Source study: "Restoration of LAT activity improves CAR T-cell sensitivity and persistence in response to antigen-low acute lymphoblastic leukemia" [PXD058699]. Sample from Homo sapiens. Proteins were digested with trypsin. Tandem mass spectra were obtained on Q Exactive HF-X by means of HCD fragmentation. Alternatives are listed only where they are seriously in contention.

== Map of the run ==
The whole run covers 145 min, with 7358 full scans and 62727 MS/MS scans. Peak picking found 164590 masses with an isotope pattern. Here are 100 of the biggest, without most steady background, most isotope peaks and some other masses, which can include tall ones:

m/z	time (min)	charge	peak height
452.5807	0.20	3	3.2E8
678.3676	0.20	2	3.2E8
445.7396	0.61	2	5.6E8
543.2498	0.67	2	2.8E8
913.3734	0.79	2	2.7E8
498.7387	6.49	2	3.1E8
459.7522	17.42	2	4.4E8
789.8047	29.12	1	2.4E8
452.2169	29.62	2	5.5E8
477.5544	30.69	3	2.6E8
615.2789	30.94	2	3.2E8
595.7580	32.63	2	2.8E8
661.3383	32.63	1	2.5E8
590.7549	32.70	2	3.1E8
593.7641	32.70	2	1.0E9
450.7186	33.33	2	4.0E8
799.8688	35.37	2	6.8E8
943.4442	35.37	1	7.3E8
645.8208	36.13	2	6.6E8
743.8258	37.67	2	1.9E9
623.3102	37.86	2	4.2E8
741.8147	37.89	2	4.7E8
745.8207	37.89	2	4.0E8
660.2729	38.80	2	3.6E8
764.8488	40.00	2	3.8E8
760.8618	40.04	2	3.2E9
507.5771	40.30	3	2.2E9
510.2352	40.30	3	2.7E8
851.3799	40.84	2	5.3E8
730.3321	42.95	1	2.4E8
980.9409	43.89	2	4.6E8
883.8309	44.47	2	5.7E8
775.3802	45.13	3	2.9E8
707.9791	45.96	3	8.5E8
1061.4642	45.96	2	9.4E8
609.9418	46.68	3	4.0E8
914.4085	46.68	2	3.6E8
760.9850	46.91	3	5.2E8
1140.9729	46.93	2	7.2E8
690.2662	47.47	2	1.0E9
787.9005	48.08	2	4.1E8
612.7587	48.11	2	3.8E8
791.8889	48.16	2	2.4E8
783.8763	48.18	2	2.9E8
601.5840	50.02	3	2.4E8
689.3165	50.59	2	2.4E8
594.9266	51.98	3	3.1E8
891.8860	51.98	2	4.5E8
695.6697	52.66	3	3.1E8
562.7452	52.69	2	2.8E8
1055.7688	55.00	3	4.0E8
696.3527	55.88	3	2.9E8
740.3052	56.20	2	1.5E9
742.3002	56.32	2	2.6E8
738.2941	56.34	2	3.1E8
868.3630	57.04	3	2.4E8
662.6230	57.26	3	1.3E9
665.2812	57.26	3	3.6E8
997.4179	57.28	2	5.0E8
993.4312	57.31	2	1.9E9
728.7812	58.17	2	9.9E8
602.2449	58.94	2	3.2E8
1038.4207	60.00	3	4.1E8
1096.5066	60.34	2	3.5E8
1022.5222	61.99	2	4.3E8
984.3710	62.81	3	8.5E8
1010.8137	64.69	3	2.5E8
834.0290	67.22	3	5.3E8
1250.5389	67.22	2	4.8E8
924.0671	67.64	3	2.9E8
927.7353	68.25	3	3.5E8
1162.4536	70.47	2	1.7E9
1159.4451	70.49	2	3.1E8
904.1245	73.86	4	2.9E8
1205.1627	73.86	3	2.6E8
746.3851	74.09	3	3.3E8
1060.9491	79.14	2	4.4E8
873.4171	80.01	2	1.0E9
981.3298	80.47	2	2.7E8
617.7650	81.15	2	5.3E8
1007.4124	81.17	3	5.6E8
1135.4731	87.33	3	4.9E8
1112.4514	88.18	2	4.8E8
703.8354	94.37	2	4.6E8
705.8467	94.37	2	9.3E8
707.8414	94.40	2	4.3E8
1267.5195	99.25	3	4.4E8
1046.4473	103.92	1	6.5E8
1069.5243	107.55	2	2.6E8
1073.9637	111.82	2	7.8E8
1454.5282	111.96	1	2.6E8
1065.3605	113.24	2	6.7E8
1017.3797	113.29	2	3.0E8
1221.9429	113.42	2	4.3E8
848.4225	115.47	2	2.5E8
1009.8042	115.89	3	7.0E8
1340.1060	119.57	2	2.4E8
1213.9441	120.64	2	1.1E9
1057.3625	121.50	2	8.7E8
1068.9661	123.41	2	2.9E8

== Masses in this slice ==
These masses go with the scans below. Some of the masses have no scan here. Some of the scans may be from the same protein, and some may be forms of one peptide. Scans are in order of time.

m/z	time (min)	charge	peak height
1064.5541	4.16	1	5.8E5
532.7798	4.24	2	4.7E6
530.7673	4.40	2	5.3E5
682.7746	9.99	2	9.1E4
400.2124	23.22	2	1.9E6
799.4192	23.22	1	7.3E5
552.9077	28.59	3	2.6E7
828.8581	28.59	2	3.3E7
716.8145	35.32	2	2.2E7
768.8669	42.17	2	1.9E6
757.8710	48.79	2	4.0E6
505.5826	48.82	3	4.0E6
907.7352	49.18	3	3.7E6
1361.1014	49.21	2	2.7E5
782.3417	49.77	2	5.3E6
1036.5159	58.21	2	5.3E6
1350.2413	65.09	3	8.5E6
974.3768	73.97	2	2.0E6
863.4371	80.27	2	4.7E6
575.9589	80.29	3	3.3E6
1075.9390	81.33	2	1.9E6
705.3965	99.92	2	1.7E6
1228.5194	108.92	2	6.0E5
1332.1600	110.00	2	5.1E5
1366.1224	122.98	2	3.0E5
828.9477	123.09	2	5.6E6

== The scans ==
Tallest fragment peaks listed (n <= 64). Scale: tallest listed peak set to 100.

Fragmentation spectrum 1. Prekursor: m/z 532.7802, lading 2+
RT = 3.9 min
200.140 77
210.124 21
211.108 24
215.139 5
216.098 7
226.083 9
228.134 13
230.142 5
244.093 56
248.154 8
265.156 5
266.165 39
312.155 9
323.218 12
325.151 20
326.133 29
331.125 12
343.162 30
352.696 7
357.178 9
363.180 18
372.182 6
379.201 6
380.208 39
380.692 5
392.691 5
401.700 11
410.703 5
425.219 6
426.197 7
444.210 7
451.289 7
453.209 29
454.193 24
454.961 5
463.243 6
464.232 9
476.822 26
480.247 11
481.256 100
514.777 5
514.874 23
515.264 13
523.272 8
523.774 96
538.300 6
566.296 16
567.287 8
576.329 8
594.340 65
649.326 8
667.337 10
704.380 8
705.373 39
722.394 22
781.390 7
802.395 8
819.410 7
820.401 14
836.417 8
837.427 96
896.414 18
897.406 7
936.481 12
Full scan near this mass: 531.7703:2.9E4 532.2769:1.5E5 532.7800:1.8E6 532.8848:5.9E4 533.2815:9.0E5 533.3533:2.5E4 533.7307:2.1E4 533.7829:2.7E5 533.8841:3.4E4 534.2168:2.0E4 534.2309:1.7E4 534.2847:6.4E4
Peak assignments: 481.256 [y4], 837.427 [y7], 523.774 [p-H2O²⁺], 200.140 [a2], 594.340 [y5], 244.093 [int DQ], 380.208 [y3], 705.373 [y6-NH3], 266.165 [y2], 343.162 [b3], 326.133 [b3-NH3], 453.209 [b4-H2O], 454.193 [b4-NH3], 211.108 [b2-NH3], 722.394 [y6], 210.124 [b2-H2O], 325.151 [b3-H2O], 896.414 [b8-H2O], 363.180 [y3-NH3], 566.296 [b5-H2O], 820.401 [y7-NH3], 228.134 [b2], 331.125 [int TND], 667.337 [b6-H2O], 357.178 [int DQL], 464.232 [y4-NH3], 576.329 [y5-H2O], 248.154 [y2-H2O], 444.210 [int LTND], 819.410 [y7-H2O], 781.390 [b7-H2O], 216.098 [int TN], 352.696 [y6-H2O²⁺], 463.243 [y4-H2O], 410.703 [y7-NH3²⁺], 215.139 [int LT]
Match: QVDQLTNDK[Label:2H(4)] - firm, 99%

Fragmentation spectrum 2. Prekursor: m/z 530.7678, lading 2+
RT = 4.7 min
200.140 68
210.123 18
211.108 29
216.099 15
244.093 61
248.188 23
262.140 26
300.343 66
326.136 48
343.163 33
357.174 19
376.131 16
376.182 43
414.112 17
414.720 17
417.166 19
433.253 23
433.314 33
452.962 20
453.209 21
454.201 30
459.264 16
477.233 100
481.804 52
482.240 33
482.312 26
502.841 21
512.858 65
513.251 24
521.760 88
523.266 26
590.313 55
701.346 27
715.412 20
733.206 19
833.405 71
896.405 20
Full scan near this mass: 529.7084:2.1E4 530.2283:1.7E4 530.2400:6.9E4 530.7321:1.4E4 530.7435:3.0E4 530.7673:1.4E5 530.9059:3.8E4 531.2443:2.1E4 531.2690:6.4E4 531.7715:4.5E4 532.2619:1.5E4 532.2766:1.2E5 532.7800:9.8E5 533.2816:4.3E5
Compared with scan 1, this peptide measures about 4.02 Da lighter. Recurring here: scan 1's b3. Moved by the same mass: that scan's y2 to 262.140, y3 to 376.182, y4 to 477.233, y5 to 590.313, y7 to 833.405.
Peak assignments: 477.233 [y4], 521.760 [p-H2O²⁺], 833.405 [y7], 200.140 [a2], 244.093 [int DQ], 590.313 [y5], 326.136 [b3-NH3], 376.182 [y3], 343.163 [b3], 454.201 [b4-NH3], 211.108 [b2-NH3], 701.346 [y6-NH3], 262.140 [y2], 453.209 [b4-H2O], 896.405 [b8-H2O], 210.123 [b2-H2O], 216.099 [int TN]
Match: QVDQLTNDK - firm, 98%

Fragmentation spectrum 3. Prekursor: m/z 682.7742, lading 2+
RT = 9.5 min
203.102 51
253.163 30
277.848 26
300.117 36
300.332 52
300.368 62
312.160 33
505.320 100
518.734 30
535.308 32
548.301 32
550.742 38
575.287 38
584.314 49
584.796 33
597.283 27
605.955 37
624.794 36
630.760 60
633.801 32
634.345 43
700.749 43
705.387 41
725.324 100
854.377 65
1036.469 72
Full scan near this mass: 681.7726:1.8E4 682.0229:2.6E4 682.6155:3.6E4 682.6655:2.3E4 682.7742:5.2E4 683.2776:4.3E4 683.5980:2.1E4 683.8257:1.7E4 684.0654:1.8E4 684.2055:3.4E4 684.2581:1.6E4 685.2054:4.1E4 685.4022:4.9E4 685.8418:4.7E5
Peak assignments: 725.324 [y7], 1036.469 [y10-H3PO4], 854.377 [y8], 203.102 [a2], 300.117 [b3-H3PO4], 518.734 [y10-H3PO4²⁺]
Match: TES[Phospho]LEAGDDESK[Label:2H(4)] - fair, 80% / another sequence or form - speculative, 20%

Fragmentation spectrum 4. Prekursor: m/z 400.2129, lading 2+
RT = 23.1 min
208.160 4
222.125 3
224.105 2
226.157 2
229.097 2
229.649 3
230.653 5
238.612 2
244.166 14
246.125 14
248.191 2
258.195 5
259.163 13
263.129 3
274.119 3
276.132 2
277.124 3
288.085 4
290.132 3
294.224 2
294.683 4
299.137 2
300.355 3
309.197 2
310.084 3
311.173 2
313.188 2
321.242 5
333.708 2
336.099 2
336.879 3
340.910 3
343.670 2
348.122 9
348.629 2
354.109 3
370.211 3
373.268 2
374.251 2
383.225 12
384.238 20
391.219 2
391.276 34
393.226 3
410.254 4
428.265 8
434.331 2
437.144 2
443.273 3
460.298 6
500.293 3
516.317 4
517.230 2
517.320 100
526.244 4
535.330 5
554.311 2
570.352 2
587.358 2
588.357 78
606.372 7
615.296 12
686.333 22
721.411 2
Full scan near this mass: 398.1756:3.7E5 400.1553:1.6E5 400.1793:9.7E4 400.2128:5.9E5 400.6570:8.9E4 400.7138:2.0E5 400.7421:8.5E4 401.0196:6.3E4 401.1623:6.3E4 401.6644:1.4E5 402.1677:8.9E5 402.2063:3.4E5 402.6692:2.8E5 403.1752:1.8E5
Peak assignments: 517.320 [y5-H3PO4], 588.357 [y6-H3PO4], 391.276 [y3], 686.333 [y6], 259.163 [y5-H3PO4²⁺], 615.296 [y5], 460.298 [y4-H3PO4], 230.653 [y4-H3PO4²⁺], 294.683 [y6-H3PO4²⁺], 374.251 [y3-NH3], 311.173 [b4-H3PO4], 343.670 [y6²⁺], 294.224 [y2], 373.268 [y3-H2O]
Match: LAGS[Phospho]PIR[Label:13C(6)] - firm, 99%

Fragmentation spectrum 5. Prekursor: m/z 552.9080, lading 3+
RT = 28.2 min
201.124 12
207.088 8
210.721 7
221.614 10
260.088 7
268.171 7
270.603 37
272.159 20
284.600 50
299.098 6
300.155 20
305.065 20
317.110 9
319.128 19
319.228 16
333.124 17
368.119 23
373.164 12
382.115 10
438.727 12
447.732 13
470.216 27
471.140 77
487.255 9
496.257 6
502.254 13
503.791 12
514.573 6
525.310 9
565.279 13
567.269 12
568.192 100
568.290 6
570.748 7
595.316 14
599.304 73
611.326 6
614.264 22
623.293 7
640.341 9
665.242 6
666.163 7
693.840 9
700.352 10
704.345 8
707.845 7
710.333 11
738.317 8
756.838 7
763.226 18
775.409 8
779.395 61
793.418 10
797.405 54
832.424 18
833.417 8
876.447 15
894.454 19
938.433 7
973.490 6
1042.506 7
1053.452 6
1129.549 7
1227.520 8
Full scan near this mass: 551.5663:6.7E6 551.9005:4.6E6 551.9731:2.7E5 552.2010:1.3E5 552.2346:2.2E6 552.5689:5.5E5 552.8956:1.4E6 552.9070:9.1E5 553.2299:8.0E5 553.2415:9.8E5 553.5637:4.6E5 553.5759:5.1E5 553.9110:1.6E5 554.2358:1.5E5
Peak assignments: 614.264 [y11²⁺], 319.228 [y3], 565.279 [y11-H3PO4²⁺], 640.341 [y6-H3PO4], 317.110 [b4], 525.310 [y5-H3PO4], 738.317 [y6], 1227.520 [y11], 756.838 [y14²⁺], 938.433 [y8], 1042.506 [y10-H3PO4], 623.293 [y5], 1129.549 [y11-H3PO4], 570.748 [y10²⁺], 707.845 [y14-H3PO4²⁺], 1053.452 [y9], 299.098 [b4-H2O]
Match: GSGDISSDSIDHS[Phospho]PAK[Label:2H(4)] - good, 90%

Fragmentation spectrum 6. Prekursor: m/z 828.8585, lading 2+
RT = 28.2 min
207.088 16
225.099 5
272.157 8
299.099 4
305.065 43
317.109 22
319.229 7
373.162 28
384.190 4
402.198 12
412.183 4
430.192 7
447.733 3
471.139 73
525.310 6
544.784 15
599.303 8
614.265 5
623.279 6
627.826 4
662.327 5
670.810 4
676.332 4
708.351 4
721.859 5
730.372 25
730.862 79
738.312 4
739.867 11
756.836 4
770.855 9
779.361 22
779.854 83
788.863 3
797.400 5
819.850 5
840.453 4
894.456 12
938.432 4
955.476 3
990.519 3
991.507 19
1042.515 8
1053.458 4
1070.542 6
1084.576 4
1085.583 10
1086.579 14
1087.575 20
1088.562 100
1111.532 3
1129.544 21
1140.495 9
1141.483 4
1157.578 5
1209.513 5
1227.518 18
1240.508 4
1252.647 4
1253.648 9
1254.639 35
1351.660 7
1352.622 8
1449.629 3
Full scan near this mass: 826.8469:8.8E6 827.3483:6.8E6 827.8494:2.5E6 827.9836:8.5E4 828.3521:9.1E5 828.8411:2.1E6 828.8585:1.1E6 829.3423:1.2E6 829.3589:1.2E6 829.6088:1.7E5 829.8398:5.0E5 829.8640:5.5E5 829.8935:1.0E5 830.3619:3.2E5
The same neutral mass as scan 5, in a different charge state and at about the same time. The peaks in common include that scan's y3, y5, y6, y8, y9, y11, y11²⁺ and y14²⁺.
Peak assignments: 779.854 [p-H3PO4²⁺], 317.109 [b4], 1129.544 [y11-H3PO4], 1227.518 [y11], 402.198 [a5], 1140.495 [y10], 1042.515 [y10-H3PO4], 319.229 [y3], 430.192 [b5], 525.310 [y5-H3PO4], 623.279 [y5], 819.850 [p-H2O²⁺], 1209.513 [y11-H2O], 614.265 [y11²⁺], 1240.508 [b13-H3PO4], 412.183 [b5-H2O], 670.810 [y12²⁺], 1053.458 [y9], 299.099 [b4-H2O], 840.453 [y8-H3PO4], 938.432 [y8], 756.836 [y14²⁺], 738.312 [y6], 955.476 [y9-H3PO4]
Match: GSGDISSDSIDHS[Phospho]PAK[Label:2H(4)] - firm, 99%

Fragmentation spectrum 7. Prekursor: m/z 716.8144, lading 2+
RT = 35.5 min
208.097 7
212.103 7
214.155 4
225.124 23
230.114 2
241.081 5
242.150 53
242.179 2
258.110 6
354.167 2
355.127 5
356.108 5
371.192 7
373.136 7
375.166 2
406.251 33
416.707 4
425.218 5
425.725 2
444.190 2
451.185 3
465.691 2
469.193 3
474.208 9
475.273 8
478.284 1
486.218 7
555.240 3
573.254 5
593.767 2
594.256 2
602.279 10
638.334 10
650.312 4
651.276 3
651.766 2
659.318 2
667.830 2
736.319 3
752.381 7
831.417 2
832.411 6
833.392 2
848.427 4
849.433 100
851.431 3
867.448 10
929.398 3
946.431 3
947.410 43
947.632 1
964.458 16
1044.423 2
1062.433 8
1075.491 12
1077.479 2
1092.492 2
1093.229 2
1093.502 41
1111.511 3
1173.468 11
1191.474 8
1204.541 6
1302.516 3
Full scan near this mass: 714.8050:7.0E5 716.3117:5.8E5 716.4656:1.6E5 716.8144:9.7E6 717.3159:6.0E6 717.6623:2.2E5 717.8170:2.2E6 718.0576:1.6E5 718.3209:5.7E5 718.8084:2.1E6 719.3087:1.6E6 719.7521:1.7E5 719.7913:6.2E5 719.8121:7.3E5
Peak assignments: 849.433 [y7-H3PO4], 242.150 [b2], 947.410 [y7], 1093.502 [y9-H3PO4], 406.251 [y3], 225.124 [b2-NH3], 964.458 [y8-H3PO4], 1173.468 [y9-H2O], 638.334 [y5-H3PO4], 474.208 [y7²⁺], 1191.474 [y9], 1062.433 [y8], 475.273 [y4-H3PO4], 371.192 [b3], 752.381 [y6-H3PO4], 373.136 [int QED], 212.103 [int PN], 486.218 [b4], 258.110 [int QE], 573.254 [y4], 355.127 [int QED-H2O], 425.218 [y7-H3PO4²⁺], 214.155 [a2], 555.240 [y4-H2O], 651.276 [y10-H2O²⁺], 469.193 [b4-NH3], 929.398 [b8-H3PO4], 736.319 [y5], 1302.516 [y10-NH3], 465.691 [y7-NH3²⁺], 651.766 [y10-NH3²⁺], 667.830 [p-H3PO4²⁺], 375.166 [int PNY], 230.114 [int QE-CO], 1044.423 [y8-H2O], 354.167 [b3-NH3]
Match: LQEDPNYS[Phospho]PQR[Label:13C(6)] - firm, 99%

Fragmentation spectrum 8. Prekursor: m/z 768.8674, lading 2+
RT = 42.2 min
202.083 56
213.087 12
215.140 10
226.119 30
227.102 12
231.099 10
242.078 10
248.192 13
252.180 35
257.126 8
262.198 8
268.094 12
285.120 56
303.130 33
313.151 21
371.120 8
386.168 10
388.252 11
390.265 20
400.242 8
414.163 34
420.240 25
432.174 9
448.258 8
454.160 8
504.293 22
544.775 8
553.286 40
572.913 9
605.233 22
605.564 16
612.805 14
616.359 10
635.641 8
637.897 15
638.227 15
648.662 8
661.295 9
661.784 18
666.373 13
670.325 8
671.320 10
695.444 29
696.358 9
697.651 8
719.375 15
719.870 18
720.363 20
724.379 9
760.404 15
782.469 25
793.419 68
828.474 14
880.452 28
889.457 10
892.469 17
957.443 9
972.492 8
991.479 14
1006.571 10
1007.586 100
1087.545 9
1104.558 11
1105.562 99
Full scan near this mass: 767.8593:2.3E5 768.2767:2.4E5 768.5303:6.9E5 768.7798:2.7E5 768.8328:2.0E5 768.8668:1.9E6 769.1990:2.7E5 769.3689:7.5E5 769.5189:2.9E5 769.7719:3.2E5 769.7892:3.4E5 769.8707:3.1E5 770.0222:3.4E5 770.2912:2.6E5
Peak assignments: 1007.586 [y10-H3PO4], 1105.562 [y10], 793.419 [y7], 285.120 [b3-H2O], 202.083 [b2], 553.286 [y10²⁺], 414.163 [b4-H2O], 303.130 [b3], 226.119 [int PQ], 695.444 [y7-H3PO4], 880.452 [y8], 782.469 [y8-H3PO4], 504.293 [y10-H3PO4²⁺], 313.151 [int PQS], 991.479 [y9-NH3], 248.192 [y2], 213.087 [int TE-H2O], 227.102 [int EP], 388.252 [y4-H3PO4], 231.099 [int TE], 1087.545 [y10-H2O], 432.174 [b4], 544.775 [y10-NH3²⁺]
Match: SNTEPQSPPIAS[Phospho]PK[Label:2H(4)] - firm, 99%

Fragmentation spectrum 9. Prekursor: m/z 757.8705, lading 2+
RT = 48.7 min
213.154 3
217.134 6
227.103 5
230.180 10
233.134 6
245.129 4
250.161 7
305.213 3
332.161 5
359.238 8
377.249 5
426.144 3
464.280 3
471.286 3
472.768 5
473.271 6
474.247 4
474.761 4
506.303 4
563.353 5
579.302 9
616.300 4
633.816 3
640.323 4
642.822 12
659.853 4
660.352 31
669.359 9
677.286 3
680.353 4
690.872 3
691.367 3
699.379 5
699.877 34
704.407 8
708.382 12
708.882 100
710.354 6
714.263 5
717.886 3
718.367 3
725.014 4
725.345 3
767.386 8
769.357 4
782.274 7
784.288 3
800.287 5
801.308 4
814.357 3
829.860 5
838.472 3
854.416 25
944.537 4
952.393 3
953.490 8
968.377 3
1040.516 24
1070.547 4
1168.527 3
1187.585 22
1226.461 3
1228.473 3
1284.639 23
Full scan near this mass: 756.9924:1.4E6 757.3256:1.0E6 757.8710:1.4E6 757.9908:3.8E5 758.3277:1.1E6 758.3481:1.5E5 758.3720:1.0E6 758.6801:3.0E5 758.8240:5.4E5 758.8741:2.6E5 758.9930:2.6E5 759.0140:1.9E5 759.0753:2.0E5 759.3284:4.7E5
Peak assignments: 708.882 [p-H3PO4²⁺], 854.416 [y8-H3PO4], 1040.516 [y10-H3PO4], 1284.639 [y12-H3PO4], 1187.585 [y11-H3PO4], 642.822 [y12-H3PO4²⁺], 230.180 [b2], 579.302 [y5-H3PO4], 953.490 [y9-H3PO4], 359.238 [b3-H2O], 767.386 [y7-H3PO4], 250.161 [y2-H3PO4], 217.134 [int PF-CO], 563.353 [b5], 377.249 [b3], 332.161 [int PFS], 245.129 [int PF], 680.353 [y6-H3PO4], 952.393 [y8], 213.154 [b2-NH3], 838.472 [b8], 464.280 [b4], 677.286 [y5]
Match: K[Label:2H(4)]PFSVSSTPTMS[Phospho]R[Label:13C(6)] - good, 90% / K[Label:2H(4)]PFSVSSTPT[Phospho]MSR[Label:13C(6)] - speculative, 5%
Localization is not certain.

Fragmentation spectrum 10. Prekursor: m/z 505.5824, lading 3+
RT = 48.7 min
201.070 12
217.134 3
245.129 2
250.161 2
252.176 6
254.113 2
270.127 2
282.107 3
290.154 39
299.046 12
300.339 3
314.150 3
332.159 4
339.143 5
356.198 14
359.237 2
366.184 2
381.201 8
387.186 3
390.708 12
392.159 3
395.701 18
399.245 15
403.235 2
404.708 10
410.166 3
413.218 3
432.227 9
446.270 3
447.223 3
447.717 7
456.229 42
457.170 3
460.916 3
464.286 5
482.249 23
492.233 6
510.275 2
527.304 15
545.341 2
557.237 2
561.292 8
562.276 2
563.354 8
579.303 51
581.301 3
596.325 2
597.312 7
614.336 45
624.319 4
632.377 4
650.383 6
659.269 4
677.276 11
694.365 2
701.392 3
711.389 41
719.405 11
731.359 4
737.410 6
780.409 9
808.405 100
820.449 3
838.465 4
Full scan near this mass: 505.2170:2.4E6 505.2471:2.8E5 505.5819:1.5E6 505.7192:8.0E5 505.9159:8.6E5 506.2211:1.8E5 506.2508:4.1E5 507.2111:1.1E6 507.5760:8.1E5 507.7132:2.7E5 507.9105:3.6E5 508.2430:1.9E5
The same neutral mass as scan 9, at another charge and at about the same time. The peaks in common include that scan's b4, b5, b8 and y5.
Peak assignments: 579.303 [y5-H3PO4], 290.154 [y5-H3PO4²⁺], 482.249 [y4-H3PO4], 719.405 [b7-H2O], 677.276 [y5], 563.354 [b5], 381.201 [y3-H3PO4], 650.383 [b6], 737.410 [b7], 339.143 [y5²⁺], 464.286 [b4], 332.159 [int PFS], 838.465 [b8], 632.377 [b6-H2O], 659.269 [y5-H2O], 282.107 [y4-NH3²⁺], 820.449 [b8-H2O], 387.186 [int STPT], 446.270 [b4-H2O], 314.150 [int PFS-H2O], 510.275 [b10-NH3²⁺], 359.237 [b3-H2O], 250.161 [y2-H3PO4], 545.341 [b5-H2O]
Match: K[Label:2H(4)]PFSVSSTPTMS[Phospho]R[Label:13C(6)] - good, 95%

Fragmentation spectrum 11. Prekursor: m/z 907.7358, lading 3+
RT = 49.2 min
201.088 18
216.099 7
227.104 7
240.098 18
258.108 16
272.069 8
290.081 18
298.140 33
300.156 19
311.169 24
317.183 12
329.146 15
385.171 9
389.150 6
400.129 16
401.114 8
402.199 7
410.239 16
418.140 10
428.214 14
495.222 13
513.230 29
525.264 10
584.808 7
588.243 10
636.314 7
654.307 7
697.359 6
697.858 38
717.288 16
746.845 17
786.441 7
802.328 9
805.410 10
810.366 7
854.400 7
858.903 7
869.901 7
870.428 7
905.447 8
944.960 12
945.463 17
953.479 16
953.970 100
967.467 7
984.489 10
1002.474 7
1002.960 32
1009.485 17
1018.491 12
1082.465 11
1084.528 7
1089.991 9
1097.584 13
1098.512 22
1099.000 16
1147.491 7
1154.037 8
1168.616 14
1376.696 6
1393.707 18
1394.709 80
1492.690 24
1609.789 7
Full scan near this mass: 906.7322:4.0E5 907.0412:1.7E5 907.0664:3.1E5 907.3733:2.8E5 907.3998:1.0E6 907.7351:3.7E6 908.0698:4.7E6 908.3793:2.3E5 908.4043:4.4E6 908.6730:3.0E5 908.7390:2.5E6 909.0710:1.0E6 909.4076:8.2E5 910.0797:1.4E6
Peak assignments: 953.970 [y17-H3PO4²⁺], 1394.709 [y12-H3PO4], 697.858 [y12-H3PO4²⁺], 298.140 [int EPA], 1002.960 [y17²⁺], 513.230 [int PAESQ], 1492.690 [y12], 311.169 [y2], 1098.512 [y19-H3PO4²⁺], 300.156 [b3], 201.088 [int AE], 240.098 [int EQ-H2O], 290.081 [int C[Carbamidomethyl]E], 746.845 [y12²⁺], 400.129 [int EQC[Carbamidomethyl]-H2O], 410.239 [y3], 717.288 [b6], 258.108 [int EQ], 329.146 [int AEQ], 428.214 [b4], 1168.616 [y10-H3PO4], 1097.584 [y9-H3PO4], 1018.491 [y18-H3PO4²⁺], 1082.465 [y8], 805.410 [y14-H3PO4²⁺], 984.489 [y8-H3PO4], 418.140 [int EQC[Carbamidomethyl]], 525.264 [y4], 588.243 [b5], 385.171 [int PAES], 905.447 [y16-H3PO4²⁺], 272.069 [int C[Carbamidomethyl]E-H2O], 584.808 [y10-H3PO4²⁺], 216.099 [int SQ], 1609.789 [y14-H3PO4], 854.400 [y14²⁺], 227.104 [int EP], 654.307 [y5], 1147.491 [y19²⁺]
Match: VAEQC[Carbamidomethyl]EPAESQPEALS[Phospho]EK[Label:2H(4)]EDVC[Carbamidomethyl]K[Label:2H(4)] - firm, 99%

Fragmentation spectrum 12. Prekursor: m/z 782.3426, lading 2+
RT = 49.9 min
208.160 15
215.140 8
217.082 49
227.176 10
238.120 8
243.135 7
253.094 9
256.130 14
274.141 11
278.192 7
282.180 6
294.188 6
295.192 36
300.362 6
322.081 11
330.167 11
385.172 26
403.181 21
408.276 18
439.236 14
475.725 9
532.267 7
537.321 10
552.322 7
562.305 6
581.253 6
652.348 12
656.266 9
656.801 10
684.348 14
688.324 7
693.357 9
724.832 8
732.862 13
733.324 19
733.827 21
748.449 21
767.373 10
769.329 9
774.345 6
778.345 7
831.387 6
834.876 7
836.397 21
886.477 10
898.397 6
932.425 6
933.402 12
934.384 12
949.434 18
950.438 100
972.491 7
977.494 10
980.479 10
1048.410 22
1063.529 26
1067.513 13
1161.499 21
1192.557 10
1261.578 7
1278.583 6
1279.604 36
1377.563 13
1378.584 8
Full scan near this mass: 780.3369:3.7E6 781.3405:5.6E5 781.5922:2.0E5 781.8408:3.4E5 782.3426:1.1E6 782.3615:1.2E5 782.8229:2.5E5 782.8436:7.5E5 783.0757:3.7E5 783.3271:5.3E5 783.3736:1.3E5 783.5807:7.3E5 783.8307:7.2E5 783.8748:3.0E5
Peak assignments: 950.438 [y9-H3PO4], 217.082 [int SE], 295.192 [y3], 1279.604 [y12-H3PO4], 1063.529 [y10-H3PO4], 385.172 [b4-H2O], 1048.410 [y9], 836.397 [y8-H3PO4], 403.181 [b4], 1161.499 [y10], 408.276 [y4], 208.160 [y2], 256.130 [b3-H2O], 1377.563 [y12], 652.348 [y6], 274.141 [b3], 330.167 [int SEI], 767.373 [y7], 537.321 [y5], 1192.557 [y11-H3PO4], 475.725 [y9-H3PO4²⁺], 215.140 [int EI-CO], 532.267 [y10-H3PO4²⁺], 243.135 [int EI], 581.253 [y10²⁺]
Match: SVSEINS[Phospho]DDELSGK[Label:2H(4)] - firm, 99%

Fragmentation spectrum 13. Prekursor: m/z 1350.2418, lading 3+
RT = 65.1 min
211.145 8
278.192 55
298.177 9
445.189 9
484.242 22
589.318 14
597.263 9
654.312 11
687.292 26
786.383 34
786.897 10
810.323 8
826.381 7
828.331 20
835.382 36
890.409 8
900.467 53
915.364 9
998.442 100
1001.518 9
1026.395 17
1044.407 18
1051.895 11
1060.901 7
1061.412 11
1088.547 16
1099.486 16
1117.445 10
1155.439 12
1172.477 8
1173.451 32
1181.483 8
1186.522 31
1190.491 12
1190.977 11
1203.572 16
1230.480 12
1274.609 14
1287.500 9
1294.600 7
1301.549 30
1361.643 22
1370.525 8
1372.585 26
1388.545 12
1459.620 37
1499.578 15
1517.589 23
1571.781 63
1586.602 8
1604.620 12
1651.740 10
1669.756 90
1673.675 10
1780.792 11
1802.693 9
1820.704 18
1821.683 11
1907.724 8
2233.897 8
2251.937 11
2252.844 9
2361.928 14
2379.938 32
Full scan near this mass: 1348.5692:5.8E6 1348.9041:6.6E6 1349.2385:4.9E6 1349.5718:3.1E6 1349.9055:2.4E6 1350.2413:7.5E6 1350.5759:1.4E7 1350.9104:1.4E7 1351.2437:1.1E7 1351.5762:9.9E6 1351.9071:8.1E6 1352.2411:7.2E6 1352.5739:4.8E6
Peak assignments: 998.442 [y8], 1669.756 [y15], 1571.781 [y15-H3PO4], 278.192 [y2], 900.467 [y8-H3PO4], 1459.620 [y13], 835.382 [y15²⁺], 2379.938 [b24], 1173.451 [b11], 1186.522 [y10], 1301.549 [y11], 687.292 [y5], 1372.585 [y12], 1517.589 [b15], 1361.643 [y13-H3PO4], 484.242 [int PLSAD], 828.331 [b8], 1820.704 [b18], 1044.407 [b10], 1026.395 [b21²⁺], 1088.547 [y10-H3PO4], 1099.486 [y9], 1203.572 [y11-H3PO4], 1499.578 [b15-H2O], 1274.609 [y12-H3PO4], 2361.928 [b24-H2O], 589.318 [y5-H3PO4], 1230.480 [b12], 1604.620 [b16], 1155.439 [b11-H2O], 1388.545 [b14], 1190.491 [b24²⁺], 1780.792 [y16-NH3], 1651.740 [y15-H2O], 1117.445 [b23-H2O²⁺], 445.189 [y3], 915.364 [b9], 1287.500 [b13], 1802.693 [b18-H2O], 1001.518 [y9-H3PO4], 298.177 [int PLS], 597.263 [b6], 1586.602 [b16-H2O], 810.323 [b8-H2O], 1907.724 [b19], 2233.897 [b23-H2O], 1181.483 [b24-H2O²⁺], 1370.525 [b14-H2O], 890.409 [y16-H2O²⁺], 211.145 [int PL], 1060.901 [b22-H2O²⁺], 826.381 [y15-H2O²⁺]
Match: EGTHATC[Carbamidomethyl]ASEEGGTESSESGSSLQPLSADSTPDVNQS[Phospho]PR[Label:13C(6)] - firm, 99%

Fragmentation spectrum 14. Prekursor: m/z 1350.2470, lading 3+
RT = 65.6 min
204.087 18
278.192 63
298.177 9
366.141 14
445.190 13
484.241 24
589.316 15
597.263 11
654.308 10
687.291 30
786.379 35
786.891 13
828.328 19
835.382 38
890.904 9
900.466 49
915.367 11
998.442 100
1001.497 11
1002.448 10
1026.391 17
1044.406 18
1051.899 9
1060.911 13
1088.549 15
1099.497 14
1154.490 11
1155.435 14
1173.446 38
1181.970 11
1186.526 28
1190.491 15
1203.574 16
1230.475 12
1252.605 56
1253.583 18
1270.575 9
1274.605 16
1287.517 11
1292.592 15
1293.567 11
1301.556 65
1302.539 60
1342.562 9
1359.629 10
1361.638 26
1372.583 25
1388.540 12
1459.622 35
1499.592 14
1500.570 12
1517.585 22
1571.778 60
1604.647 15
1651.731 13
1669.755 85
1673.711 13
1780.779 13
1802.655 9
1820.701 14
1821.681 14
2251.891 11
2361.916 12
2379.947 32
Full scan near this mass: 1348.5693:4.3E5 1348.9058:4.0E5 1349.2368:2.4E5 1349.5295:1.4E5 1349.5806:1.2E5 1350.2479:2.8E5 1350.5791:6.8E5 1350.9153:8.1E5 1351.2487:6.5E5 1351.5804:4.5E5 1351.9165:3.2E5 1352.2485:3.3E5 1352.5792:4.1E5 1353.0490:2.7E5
Same precursor as scan 13. Recurring here: scan 13's y8, y9, y10, y11, y12, y13, y15 and y15²⁺.
Peak assignments: 998.442 [y8], 1669.755 [y15], 1301.556 [y11], 278.192 [y2], 1571.778 [y15-H3PO4], 900.466 [y8-H3PO4], 1173.446 [b11], 835.382 [y15²⁺], 1459.622 [y13], 2379.947 [b24], 687.291 [y5], 1186.526 [y10], 1361.638 [y13-H3PO4], 1372.583 [y12], 484.241 [int PLSAD], 1517.585 [b15], 828.328 [b8], 204.087 [b4-H2O²⁺], 1044.406 [b10], 1026.391 [b21²⁺], 1203.574 [y11-H3PO4], 1274.605 [y12-H3PO4], 1190.491 [b24²⁺], 589.316 [y5-H3PO4], 1088.549 [y10-H3PO4], 1499.592 [b15-H2O], 1155.435 [b11-H2O], 1099.497 [y9], 1820.701 [b18], 445.190 [y3], 1651.731 [y15-H2O], 1060.911 [b22-H2O²⁺], 1780.779 [y16-NH3], 1230.475 [b12], 2361.916 [b24-H2O], 1388.540 [b14], 2251.891 [b23], 1181.970 [b24-NH3²⁺], 915.367 [b9], 597.263 [b6], 1802.655 [b18-H2O], 890.904 [y16-NH3²⁺], 298.177 [int PLS]
Match: EGTHATC[Carbamidomethyl]ASEEGGTESSESGSSLQPLSADSTPDVNQS[Phospho]PR[Label:13C(6)] - good, 90%

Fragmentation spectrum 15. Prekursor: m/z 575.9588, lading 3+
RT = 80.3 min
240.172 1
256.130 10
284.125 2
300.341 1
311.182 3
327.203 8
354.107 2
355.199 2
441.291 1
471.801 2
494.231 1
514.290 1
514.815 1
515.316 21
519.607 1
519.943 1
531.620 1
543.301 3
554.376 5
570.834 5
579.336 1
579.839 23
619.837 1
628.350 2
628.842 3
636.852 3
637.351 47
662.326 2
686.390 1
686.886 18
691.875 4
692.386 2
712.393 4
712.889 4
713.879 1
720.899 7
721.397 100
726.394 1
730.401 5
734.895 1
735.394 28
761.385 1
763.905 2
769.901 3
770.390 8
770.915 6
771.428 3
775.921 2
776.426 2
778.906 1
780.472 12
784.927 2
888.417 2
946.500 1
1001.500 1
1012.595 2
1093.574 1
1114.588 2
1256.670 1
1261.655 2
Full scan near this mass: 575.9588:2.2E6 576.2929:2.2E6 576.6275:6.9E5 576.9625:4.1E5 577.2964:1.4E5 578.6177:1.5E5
Peak assignments: 721.397 [y12-H3PO4²⁺], 637.351 [y10²⁺], 579.839 [y9²⁺], 515.316 [y8²⁺], 686.886 [y11²⁺], 780.472 [y6], 256.130 [b3-H3PO4], 770.390 [y12²⁺], 554.376 [y4], 570.834 [y9-H2O²⁺], 311.182 [y2-NH3], 543.301 [p-H3PO4³⁺], 628.842 [y10-NH3²⁺], 354.107 [b3], 355.199 [b4-H3PO4], 628.350 [y10-H2O²⁺], 471.801 [y7²⁺], 1012.595 [y8-NH3], 1256.670 [y10-NH3], 494.231 [int DESR[Label:13C(6)]], 441.291 [y3], 761.385 [y12-H2O²⁺]
Match: SVS[Phospho]VDESR[Label:13C(6)]PELIFR[Label:13C(6)] - good, 95%

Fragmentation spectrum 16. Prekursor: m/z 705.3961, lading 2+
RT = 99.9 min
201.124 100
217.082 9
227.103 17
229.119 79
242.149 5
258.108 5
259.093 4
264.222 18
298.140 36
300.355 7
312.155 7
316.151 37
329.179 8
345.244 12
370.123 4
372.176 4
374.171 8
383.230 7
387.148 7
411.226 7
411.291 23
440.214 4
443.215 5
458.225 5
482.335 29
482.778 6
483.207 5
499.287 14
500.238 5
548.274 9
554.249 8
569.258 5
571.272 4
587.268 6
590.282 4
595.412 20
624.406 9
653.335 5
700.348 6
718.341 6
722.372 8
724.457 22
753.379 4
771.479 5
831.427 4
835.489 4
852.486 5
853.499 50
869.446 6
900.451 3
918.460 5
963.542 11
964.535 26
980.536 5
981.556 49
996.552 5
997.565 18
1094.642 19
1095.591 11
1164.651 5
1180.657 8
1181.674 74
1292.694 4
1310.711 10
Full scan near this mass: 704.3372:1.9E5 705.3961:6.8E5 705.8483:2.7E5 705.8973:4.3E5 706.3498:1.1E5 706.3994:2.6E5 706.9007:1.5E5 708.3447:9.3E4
Peak assignments: 201.124 [a2], 229.119 [b2], 1181.674 [y10], 853.499 [y7], 981.556 [y8], 316.151 [b3], 298.140 [b3-H2O], 964.535 [y8-NH3], 411.291 [y3], 724.457 [y6], 595.412 [y5], 1094.642 [y9], 264.222 [y2], 963.542 [y8-H2O], 1310.711 [y11], 217.082 [int ES], 411.226 [b4-H2O], 500.238 [int LQEE], 1164.651 [y10-NH3], 458.225 [int ESLQ], 242.149 [int LQ], 258.108 [int QE], 443.215 [int EEIA], 372.176 [int EEI], 259.093 [int EE], 835.489 [y7-H2O]
Match: VESLQEEIAFLK[Label:2H(4)] - firm, 99%

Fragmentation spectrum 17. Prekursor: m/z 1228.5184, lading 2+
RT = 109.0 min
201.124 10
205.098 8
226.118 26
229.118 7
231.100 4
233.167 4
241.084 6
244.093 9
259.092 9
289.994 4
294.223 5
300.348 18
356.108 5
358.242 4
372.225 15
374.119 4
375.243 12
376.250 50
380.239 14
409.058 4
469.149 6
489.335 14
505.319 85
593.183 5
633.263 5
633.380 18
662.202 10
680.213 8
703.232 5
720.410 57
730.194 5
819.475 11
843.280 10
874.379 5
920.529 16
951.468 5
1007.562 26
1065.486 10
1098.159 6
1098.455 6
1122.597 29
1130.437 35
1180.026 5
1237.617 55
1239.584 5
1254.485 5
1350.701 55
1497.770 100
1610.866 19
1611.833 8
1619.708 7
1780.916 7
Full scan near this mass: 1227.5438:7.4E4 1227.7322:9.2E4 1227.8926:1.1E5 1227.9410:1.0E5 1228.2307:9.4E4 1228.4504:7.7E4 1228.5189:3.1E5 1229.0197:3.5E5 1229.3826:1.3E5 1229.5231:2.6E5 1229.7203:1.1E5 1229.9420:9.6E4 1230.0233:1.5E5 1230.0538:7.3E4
Peak assignments: 1497.770 [y13], 505.319 [y4], 720.410 [y6], 1350.701 [y12], 1237.617 [y11], 1122.597 [y10], 1007.562 [y9], 226.118 [int QP], 1610.866 [y14], 633.380 [y5], 920.529 [y8], 819.475 [y7], 201.124 [int TV], 1780.916 [y16-H3PO4], 229.118 [int LD], 294.223 [y2]
Match: YS[Phospho]SC[Carbamidomethyl]S[Phospho]TIFLDDSTVSQPNLR[Label:13C(6)] - speculative, 35% / YSS[Phospho]C[Carbamidomethyl]S[Phospho]TIFLDDSTVSQPNLR[Label:13C(6)] - speculative, 25% / YS[Phospho]S[Phospho]C[Carbamidomethyl]STIFLDDSTVSQPNLR[Label:13C(6)] - speculative, 20% / YS[Phospho]SC[Carbamidomethyl]ST[Phospho]IFLDDSTVSQPNLR[Label:13C(6)] - speculative, 5%
Localization is not certain.

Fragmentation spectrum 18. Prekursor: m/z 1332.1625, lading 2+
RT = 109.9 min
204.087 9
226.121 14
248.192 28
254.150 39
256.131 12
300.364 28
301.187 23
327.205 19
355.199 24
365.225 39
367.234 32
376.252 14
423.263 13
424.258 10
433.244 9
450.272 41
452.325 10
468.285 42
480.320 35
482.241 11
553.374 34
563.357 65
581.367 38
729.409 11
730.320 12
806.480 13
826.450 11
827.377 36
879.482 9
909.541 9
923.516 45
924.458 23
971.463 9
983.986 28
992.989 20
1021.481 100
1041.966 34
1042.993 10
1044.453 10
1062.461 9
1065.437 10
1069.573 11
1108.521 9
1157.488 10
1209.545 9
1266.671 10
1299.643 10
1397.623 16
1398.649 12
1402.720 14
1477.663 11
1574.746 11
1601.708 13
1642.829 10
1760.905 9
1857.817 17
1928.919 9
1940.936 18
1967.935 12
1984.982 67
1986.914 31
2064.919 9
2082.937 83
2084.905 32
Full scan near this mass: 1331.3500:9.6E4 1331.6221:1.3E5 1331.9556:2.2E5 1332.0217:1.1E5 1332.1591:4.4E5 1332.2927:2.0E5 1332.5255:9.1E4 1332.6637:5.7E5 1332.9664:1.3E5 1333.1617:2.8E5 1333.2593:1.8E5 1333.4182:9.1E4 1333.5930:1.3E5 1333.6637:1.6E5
Peak assignments: 1021.481 [y9], 2082.937 [y22], 1984.982 [y22-H3PO4], 563.357 [b6-H2O], 923.516 [y9-H3PO4], 468.285 [b5], 450.272 [b5-H2O], 365.225 [y3], 254.150 [int PGV], 581.367 [b6], 827.377 [y7], 480.320 [int PGVLL], 553.374 [a6], 1041.966 [y22²⁺], 367.234 [int PGVL], 355.199 [b4], 992.989 [y22-H3PO4²⁺], 327.205 [a4], 1857.817 [y19], 1397.623 [y13], 226.121 [int PGA], 1601.708 [y15], 806.480 [b9], 256.131 [b3], 730.320 [y6], 826.450 [y8-H3PO4], 729.409 [y7-H3PO4], 1574.746 [y16-H3PO4], 1642.829 [b19], 1299.643 [y13-H3PO4], 1266.671 [b15], 2064.919 [y22-H2O], 1108.521 [y10], 1209.545 [y11]
Match: TPGVLLPGAGGAAGFGMTSPPPPTS[Phospho]PSR[Label:13C(6)] - good, 90% / TPGVLLPGAGGAAGFGMTSPPPPT[Phospho]SPSR[Label:13C(6)] - speculative, 5%
Localization is not certain.

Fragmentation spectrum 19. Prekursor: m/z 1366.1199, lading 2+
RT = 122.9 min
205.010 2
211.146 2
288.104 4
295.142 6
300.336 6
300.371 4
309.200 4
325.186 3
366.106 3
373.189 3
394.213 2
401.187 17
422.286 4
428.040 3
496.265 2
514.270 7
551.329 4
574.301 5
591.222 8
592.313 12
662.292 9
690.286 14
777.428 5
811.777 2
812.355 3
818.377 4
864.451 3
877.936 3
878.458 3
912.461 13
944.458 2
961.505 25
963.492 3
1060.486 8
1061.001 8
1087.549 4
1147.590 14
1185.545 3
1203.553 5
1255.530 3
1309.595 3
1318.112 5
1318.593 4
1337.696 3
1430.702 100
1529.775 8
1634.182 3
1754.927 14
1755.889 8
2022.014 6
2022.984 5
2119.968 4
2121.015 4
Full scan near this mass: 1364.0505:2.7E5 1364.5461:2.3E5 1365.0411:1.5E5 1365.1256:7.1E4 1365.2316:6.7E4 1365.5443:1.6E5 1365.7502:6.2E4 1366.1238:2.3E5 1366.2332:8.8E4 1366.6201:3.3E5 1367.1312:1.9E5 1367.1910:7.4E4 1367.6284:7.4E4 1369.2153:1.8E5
Peak assignments: 1430.702 [y13], 961.505 [y9], 401.187 [b4-H3PO4], 690.286 [int PTS[Phospho]PQV], 1147.590 [y10], 912.461 [y17-H3PO4²⁺], 591.222 [int PTS[Phospho]PQ], 1060.486 [y19²⁺], 1529.775 [y14], 514.270 [b5-H3PO4], 2022.014 [y19-H3PO4], 1203.553 [b11-H3PO4], 777.428 [y7], 2119.968 [y19], 422.286 [y4], 551.329 [y5], 288.104 [b3-H3PO4], 309.200 [y3], 864.451 [y8], 877.936 [y16²⁺], 366.106 [int PTS[Phospho]], 325.186 [int PQV], 211.146 [int IP]
Match: S[Phospho]MSLIPTS[Phospho]PQVPGEWPSPEELGAR[Label:13C(6)] - tentative, 50% / SMS[Phospho]LIPTS[Phospho]PQVPGEWPSPEELGAR[Label:13C(6)] - tentative, 45%
Localization is not certain.

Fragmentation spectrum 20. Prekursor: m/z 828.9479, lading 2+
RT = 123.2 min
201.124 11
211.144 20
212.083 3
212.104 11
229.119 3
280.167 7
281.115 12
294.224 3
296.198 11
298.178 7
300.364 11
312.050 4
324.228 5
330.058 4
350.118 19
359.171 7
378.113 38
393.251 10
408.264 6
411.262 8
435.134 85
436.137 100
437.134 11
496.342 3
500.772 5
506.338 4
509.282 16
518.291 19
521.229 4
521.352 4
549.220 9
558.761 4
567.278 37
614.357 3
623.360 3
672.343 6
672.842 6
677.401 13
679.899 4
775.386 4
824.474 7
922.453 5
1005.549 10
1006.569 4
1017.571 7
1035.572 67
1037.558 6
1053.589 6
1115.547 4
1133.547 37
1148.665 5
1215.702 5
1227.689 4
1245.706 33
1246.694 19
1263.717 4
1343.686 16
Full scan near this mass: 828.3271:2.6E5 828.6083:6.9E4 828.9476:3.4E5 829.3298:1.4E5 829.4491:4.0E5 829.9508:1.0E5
Peak assignments: 1035.572 [y9-H3PO4], 567.278 [y9²⁺], 1133.547 [y9], 1245.706 [y11-H3PO4], 211.144 [int LP], 518.291 [y9-H3PO4²⁺], 1343.686 [y11], 677.401 [y6-H3PO4], 201.124 [b2], 296.198 [b3-H2O], 212.104 [int PN], 393.251 [b4-H2O], 411.262 [b4], 280.167 [int SLP-H2O], 359.171 [int PNF], 298.178 [int SLP], 824.474 [y7-H3PO4], 408.264 [y3], 672.842 [y11²⁺ isotope], 672.343 [y11²⁺], 1148.665 [y10-H3PO4], 324.228 [int LPL], 922.453 [y7], 521.352 [y4], 679.899 [y12-H3PO4²⁺], 558.761 [y9-NH3²⁺], 775.386 [y6], 1115.547 [y9-H2O], 506.338 [b5-H2O], 294.224 [y2], 623.360 [y11-H3PO4²⁺]
Match: ISLPLPNFSS[Phospho]LNLR[Label:13C(6)] - tentative, 55% / ISLPLPNFS[Phospho]SLNLR[Label:13C(6)] - tentative, 40%
Localization is not certain.

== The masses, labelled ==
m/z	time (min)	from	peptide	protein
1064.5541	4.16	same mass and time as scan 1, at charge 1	QVDQLTNDK[Label:2H(4)]	VIM
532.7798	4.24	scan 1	QVDQLTNDK[Label:2H(4)]	VIM
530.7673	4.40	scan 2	QVDQLTNDK	VIM
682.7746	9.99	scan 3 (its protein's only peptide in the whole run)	TES[Phospho]LEAGDDESK[Label:2H(4)] (uncertain)	ZC3H13, if the peptide is right (rests on one peptide)
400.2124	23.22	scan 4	LAGS[Phospho]PIR[Label:13C(6)]	MADD
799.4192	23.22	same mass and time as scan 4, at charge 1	LAGS[Phospho]PIR[Label:13C(6)]	MADD
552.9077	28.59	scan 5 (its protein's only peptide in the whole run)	GSGDISSDSIDHS[Phospho]PAK[Label:2H(4)]	SUV39H2 (rests on one peptide)
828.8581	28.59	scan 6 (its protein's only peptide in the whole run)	GSGDISSDSIDHS[Phospho]PAK[Label:2H(4)]	SUV39H2 (rests on one peptide)
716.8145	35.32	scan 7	LQEDPNYS[Phospho]PQR[Label:13C(6)]	BAG6
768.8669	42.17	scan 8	SNTEPQSPPIAS[Phospho]PK[Label:2H(4)]	TMF1
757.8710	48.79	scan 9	K[Label:2H(4)]PFSVSSTPTMS[Phospho]R[Label:13C(6)] (site uncertain)	TMF1
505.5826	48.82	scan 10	K[Label:2H(4)]PFSVSSTPTMS[Phospho]R[Label:13C(6)]	TMF1
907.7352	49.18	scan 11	VAEQC[Carbamidomethyl]EPAESQPEALS[Phospho]EK[Label:2H(4)]EDVC[Carbamidomethyl]K[Label:2H(4)]	TMF1
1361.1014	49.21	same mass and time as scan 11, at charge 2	VAEQC[Carbamidomethyl]EPAESQPEALS[Phospho]EK[Label:2H(4)]EDVC[Carbamidomethyl]K[Label:2H(4)]	TMF1
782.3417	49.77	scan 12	SVSEINS[Phospho]DDELSGK[Label:2H(4)]	TMF1
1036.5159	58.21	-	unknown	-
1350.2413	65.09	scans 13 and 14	EGTHATC[Carbamidomethyl]ASEEGGTESSESGSSLQPLSADSTPDVNQS[Phospho]PR[Label:13C(6)]	MADD
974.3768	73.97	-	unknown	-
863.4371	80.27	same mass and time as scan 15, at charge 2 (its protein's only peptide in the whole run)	SVS[Phospho]VDESR[Label:13C(6)]PELIFR[Label:13C(6)]	ATG2B (rests on one peptide)
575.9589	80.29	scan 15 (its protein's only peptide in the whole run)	SVS[Phospho]VDESR[Label:13C(6)]PELIFR[Label:13C(6)]	ATG2B (rests on one peptide)
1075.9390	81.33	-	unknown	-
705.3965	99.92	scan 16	VESLQEEIAFLK[Label:2H(4)]	VIM
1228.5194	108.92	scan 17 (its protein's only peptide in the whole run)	YS[Phospho]SC[Carbamidomethyl]S[Phospho]TIFLDDSTVSQPNLR[Label:13C(6)] (site uncertain)	CCNYL1 (rests on one peptide)
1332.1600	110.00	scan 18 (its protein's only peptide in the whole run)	TPGVLLPGAGGAAGFGMTSPPPPTS[Phospho]PSR[Label:13C(6)] (site uncertain)	EP400 (or a close relative) (rests on one peptide)
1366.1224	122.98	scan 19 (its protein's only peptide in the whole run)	S[Phospho]MSLIPTS[Phospho]PQVPGEWPSPEELGAR[Label:13C(6)] (site uncertain)	SAMD4B (rests on one peptide)
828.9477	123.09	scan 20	ISLPLPNFSS[Phospho]LNLR[Label:13C(6)] (site uncertain)	VIM

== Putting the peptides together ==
- Scans 1, 2, 16 and 20: 3 peptides of Vimentin (VIM, P08670). These scans cover residues 160-168, 224-235 and 411-424 of its 466 residues.
- Scans 4, 13 and 14: 2 peptides of MAP kinase-activating death domain protein (MADD, Q8WXG6). These scans cover residues 120-158 and 1267-1273 of its 1647 residues.
- Scans 8, 9, 10, 11 and 12: 4 peptides of TATA element modulatory factor (TMF1, P82094). These scans cover residues 66-79, 338-351, 427-449 and 922-934 of its 1093 residues.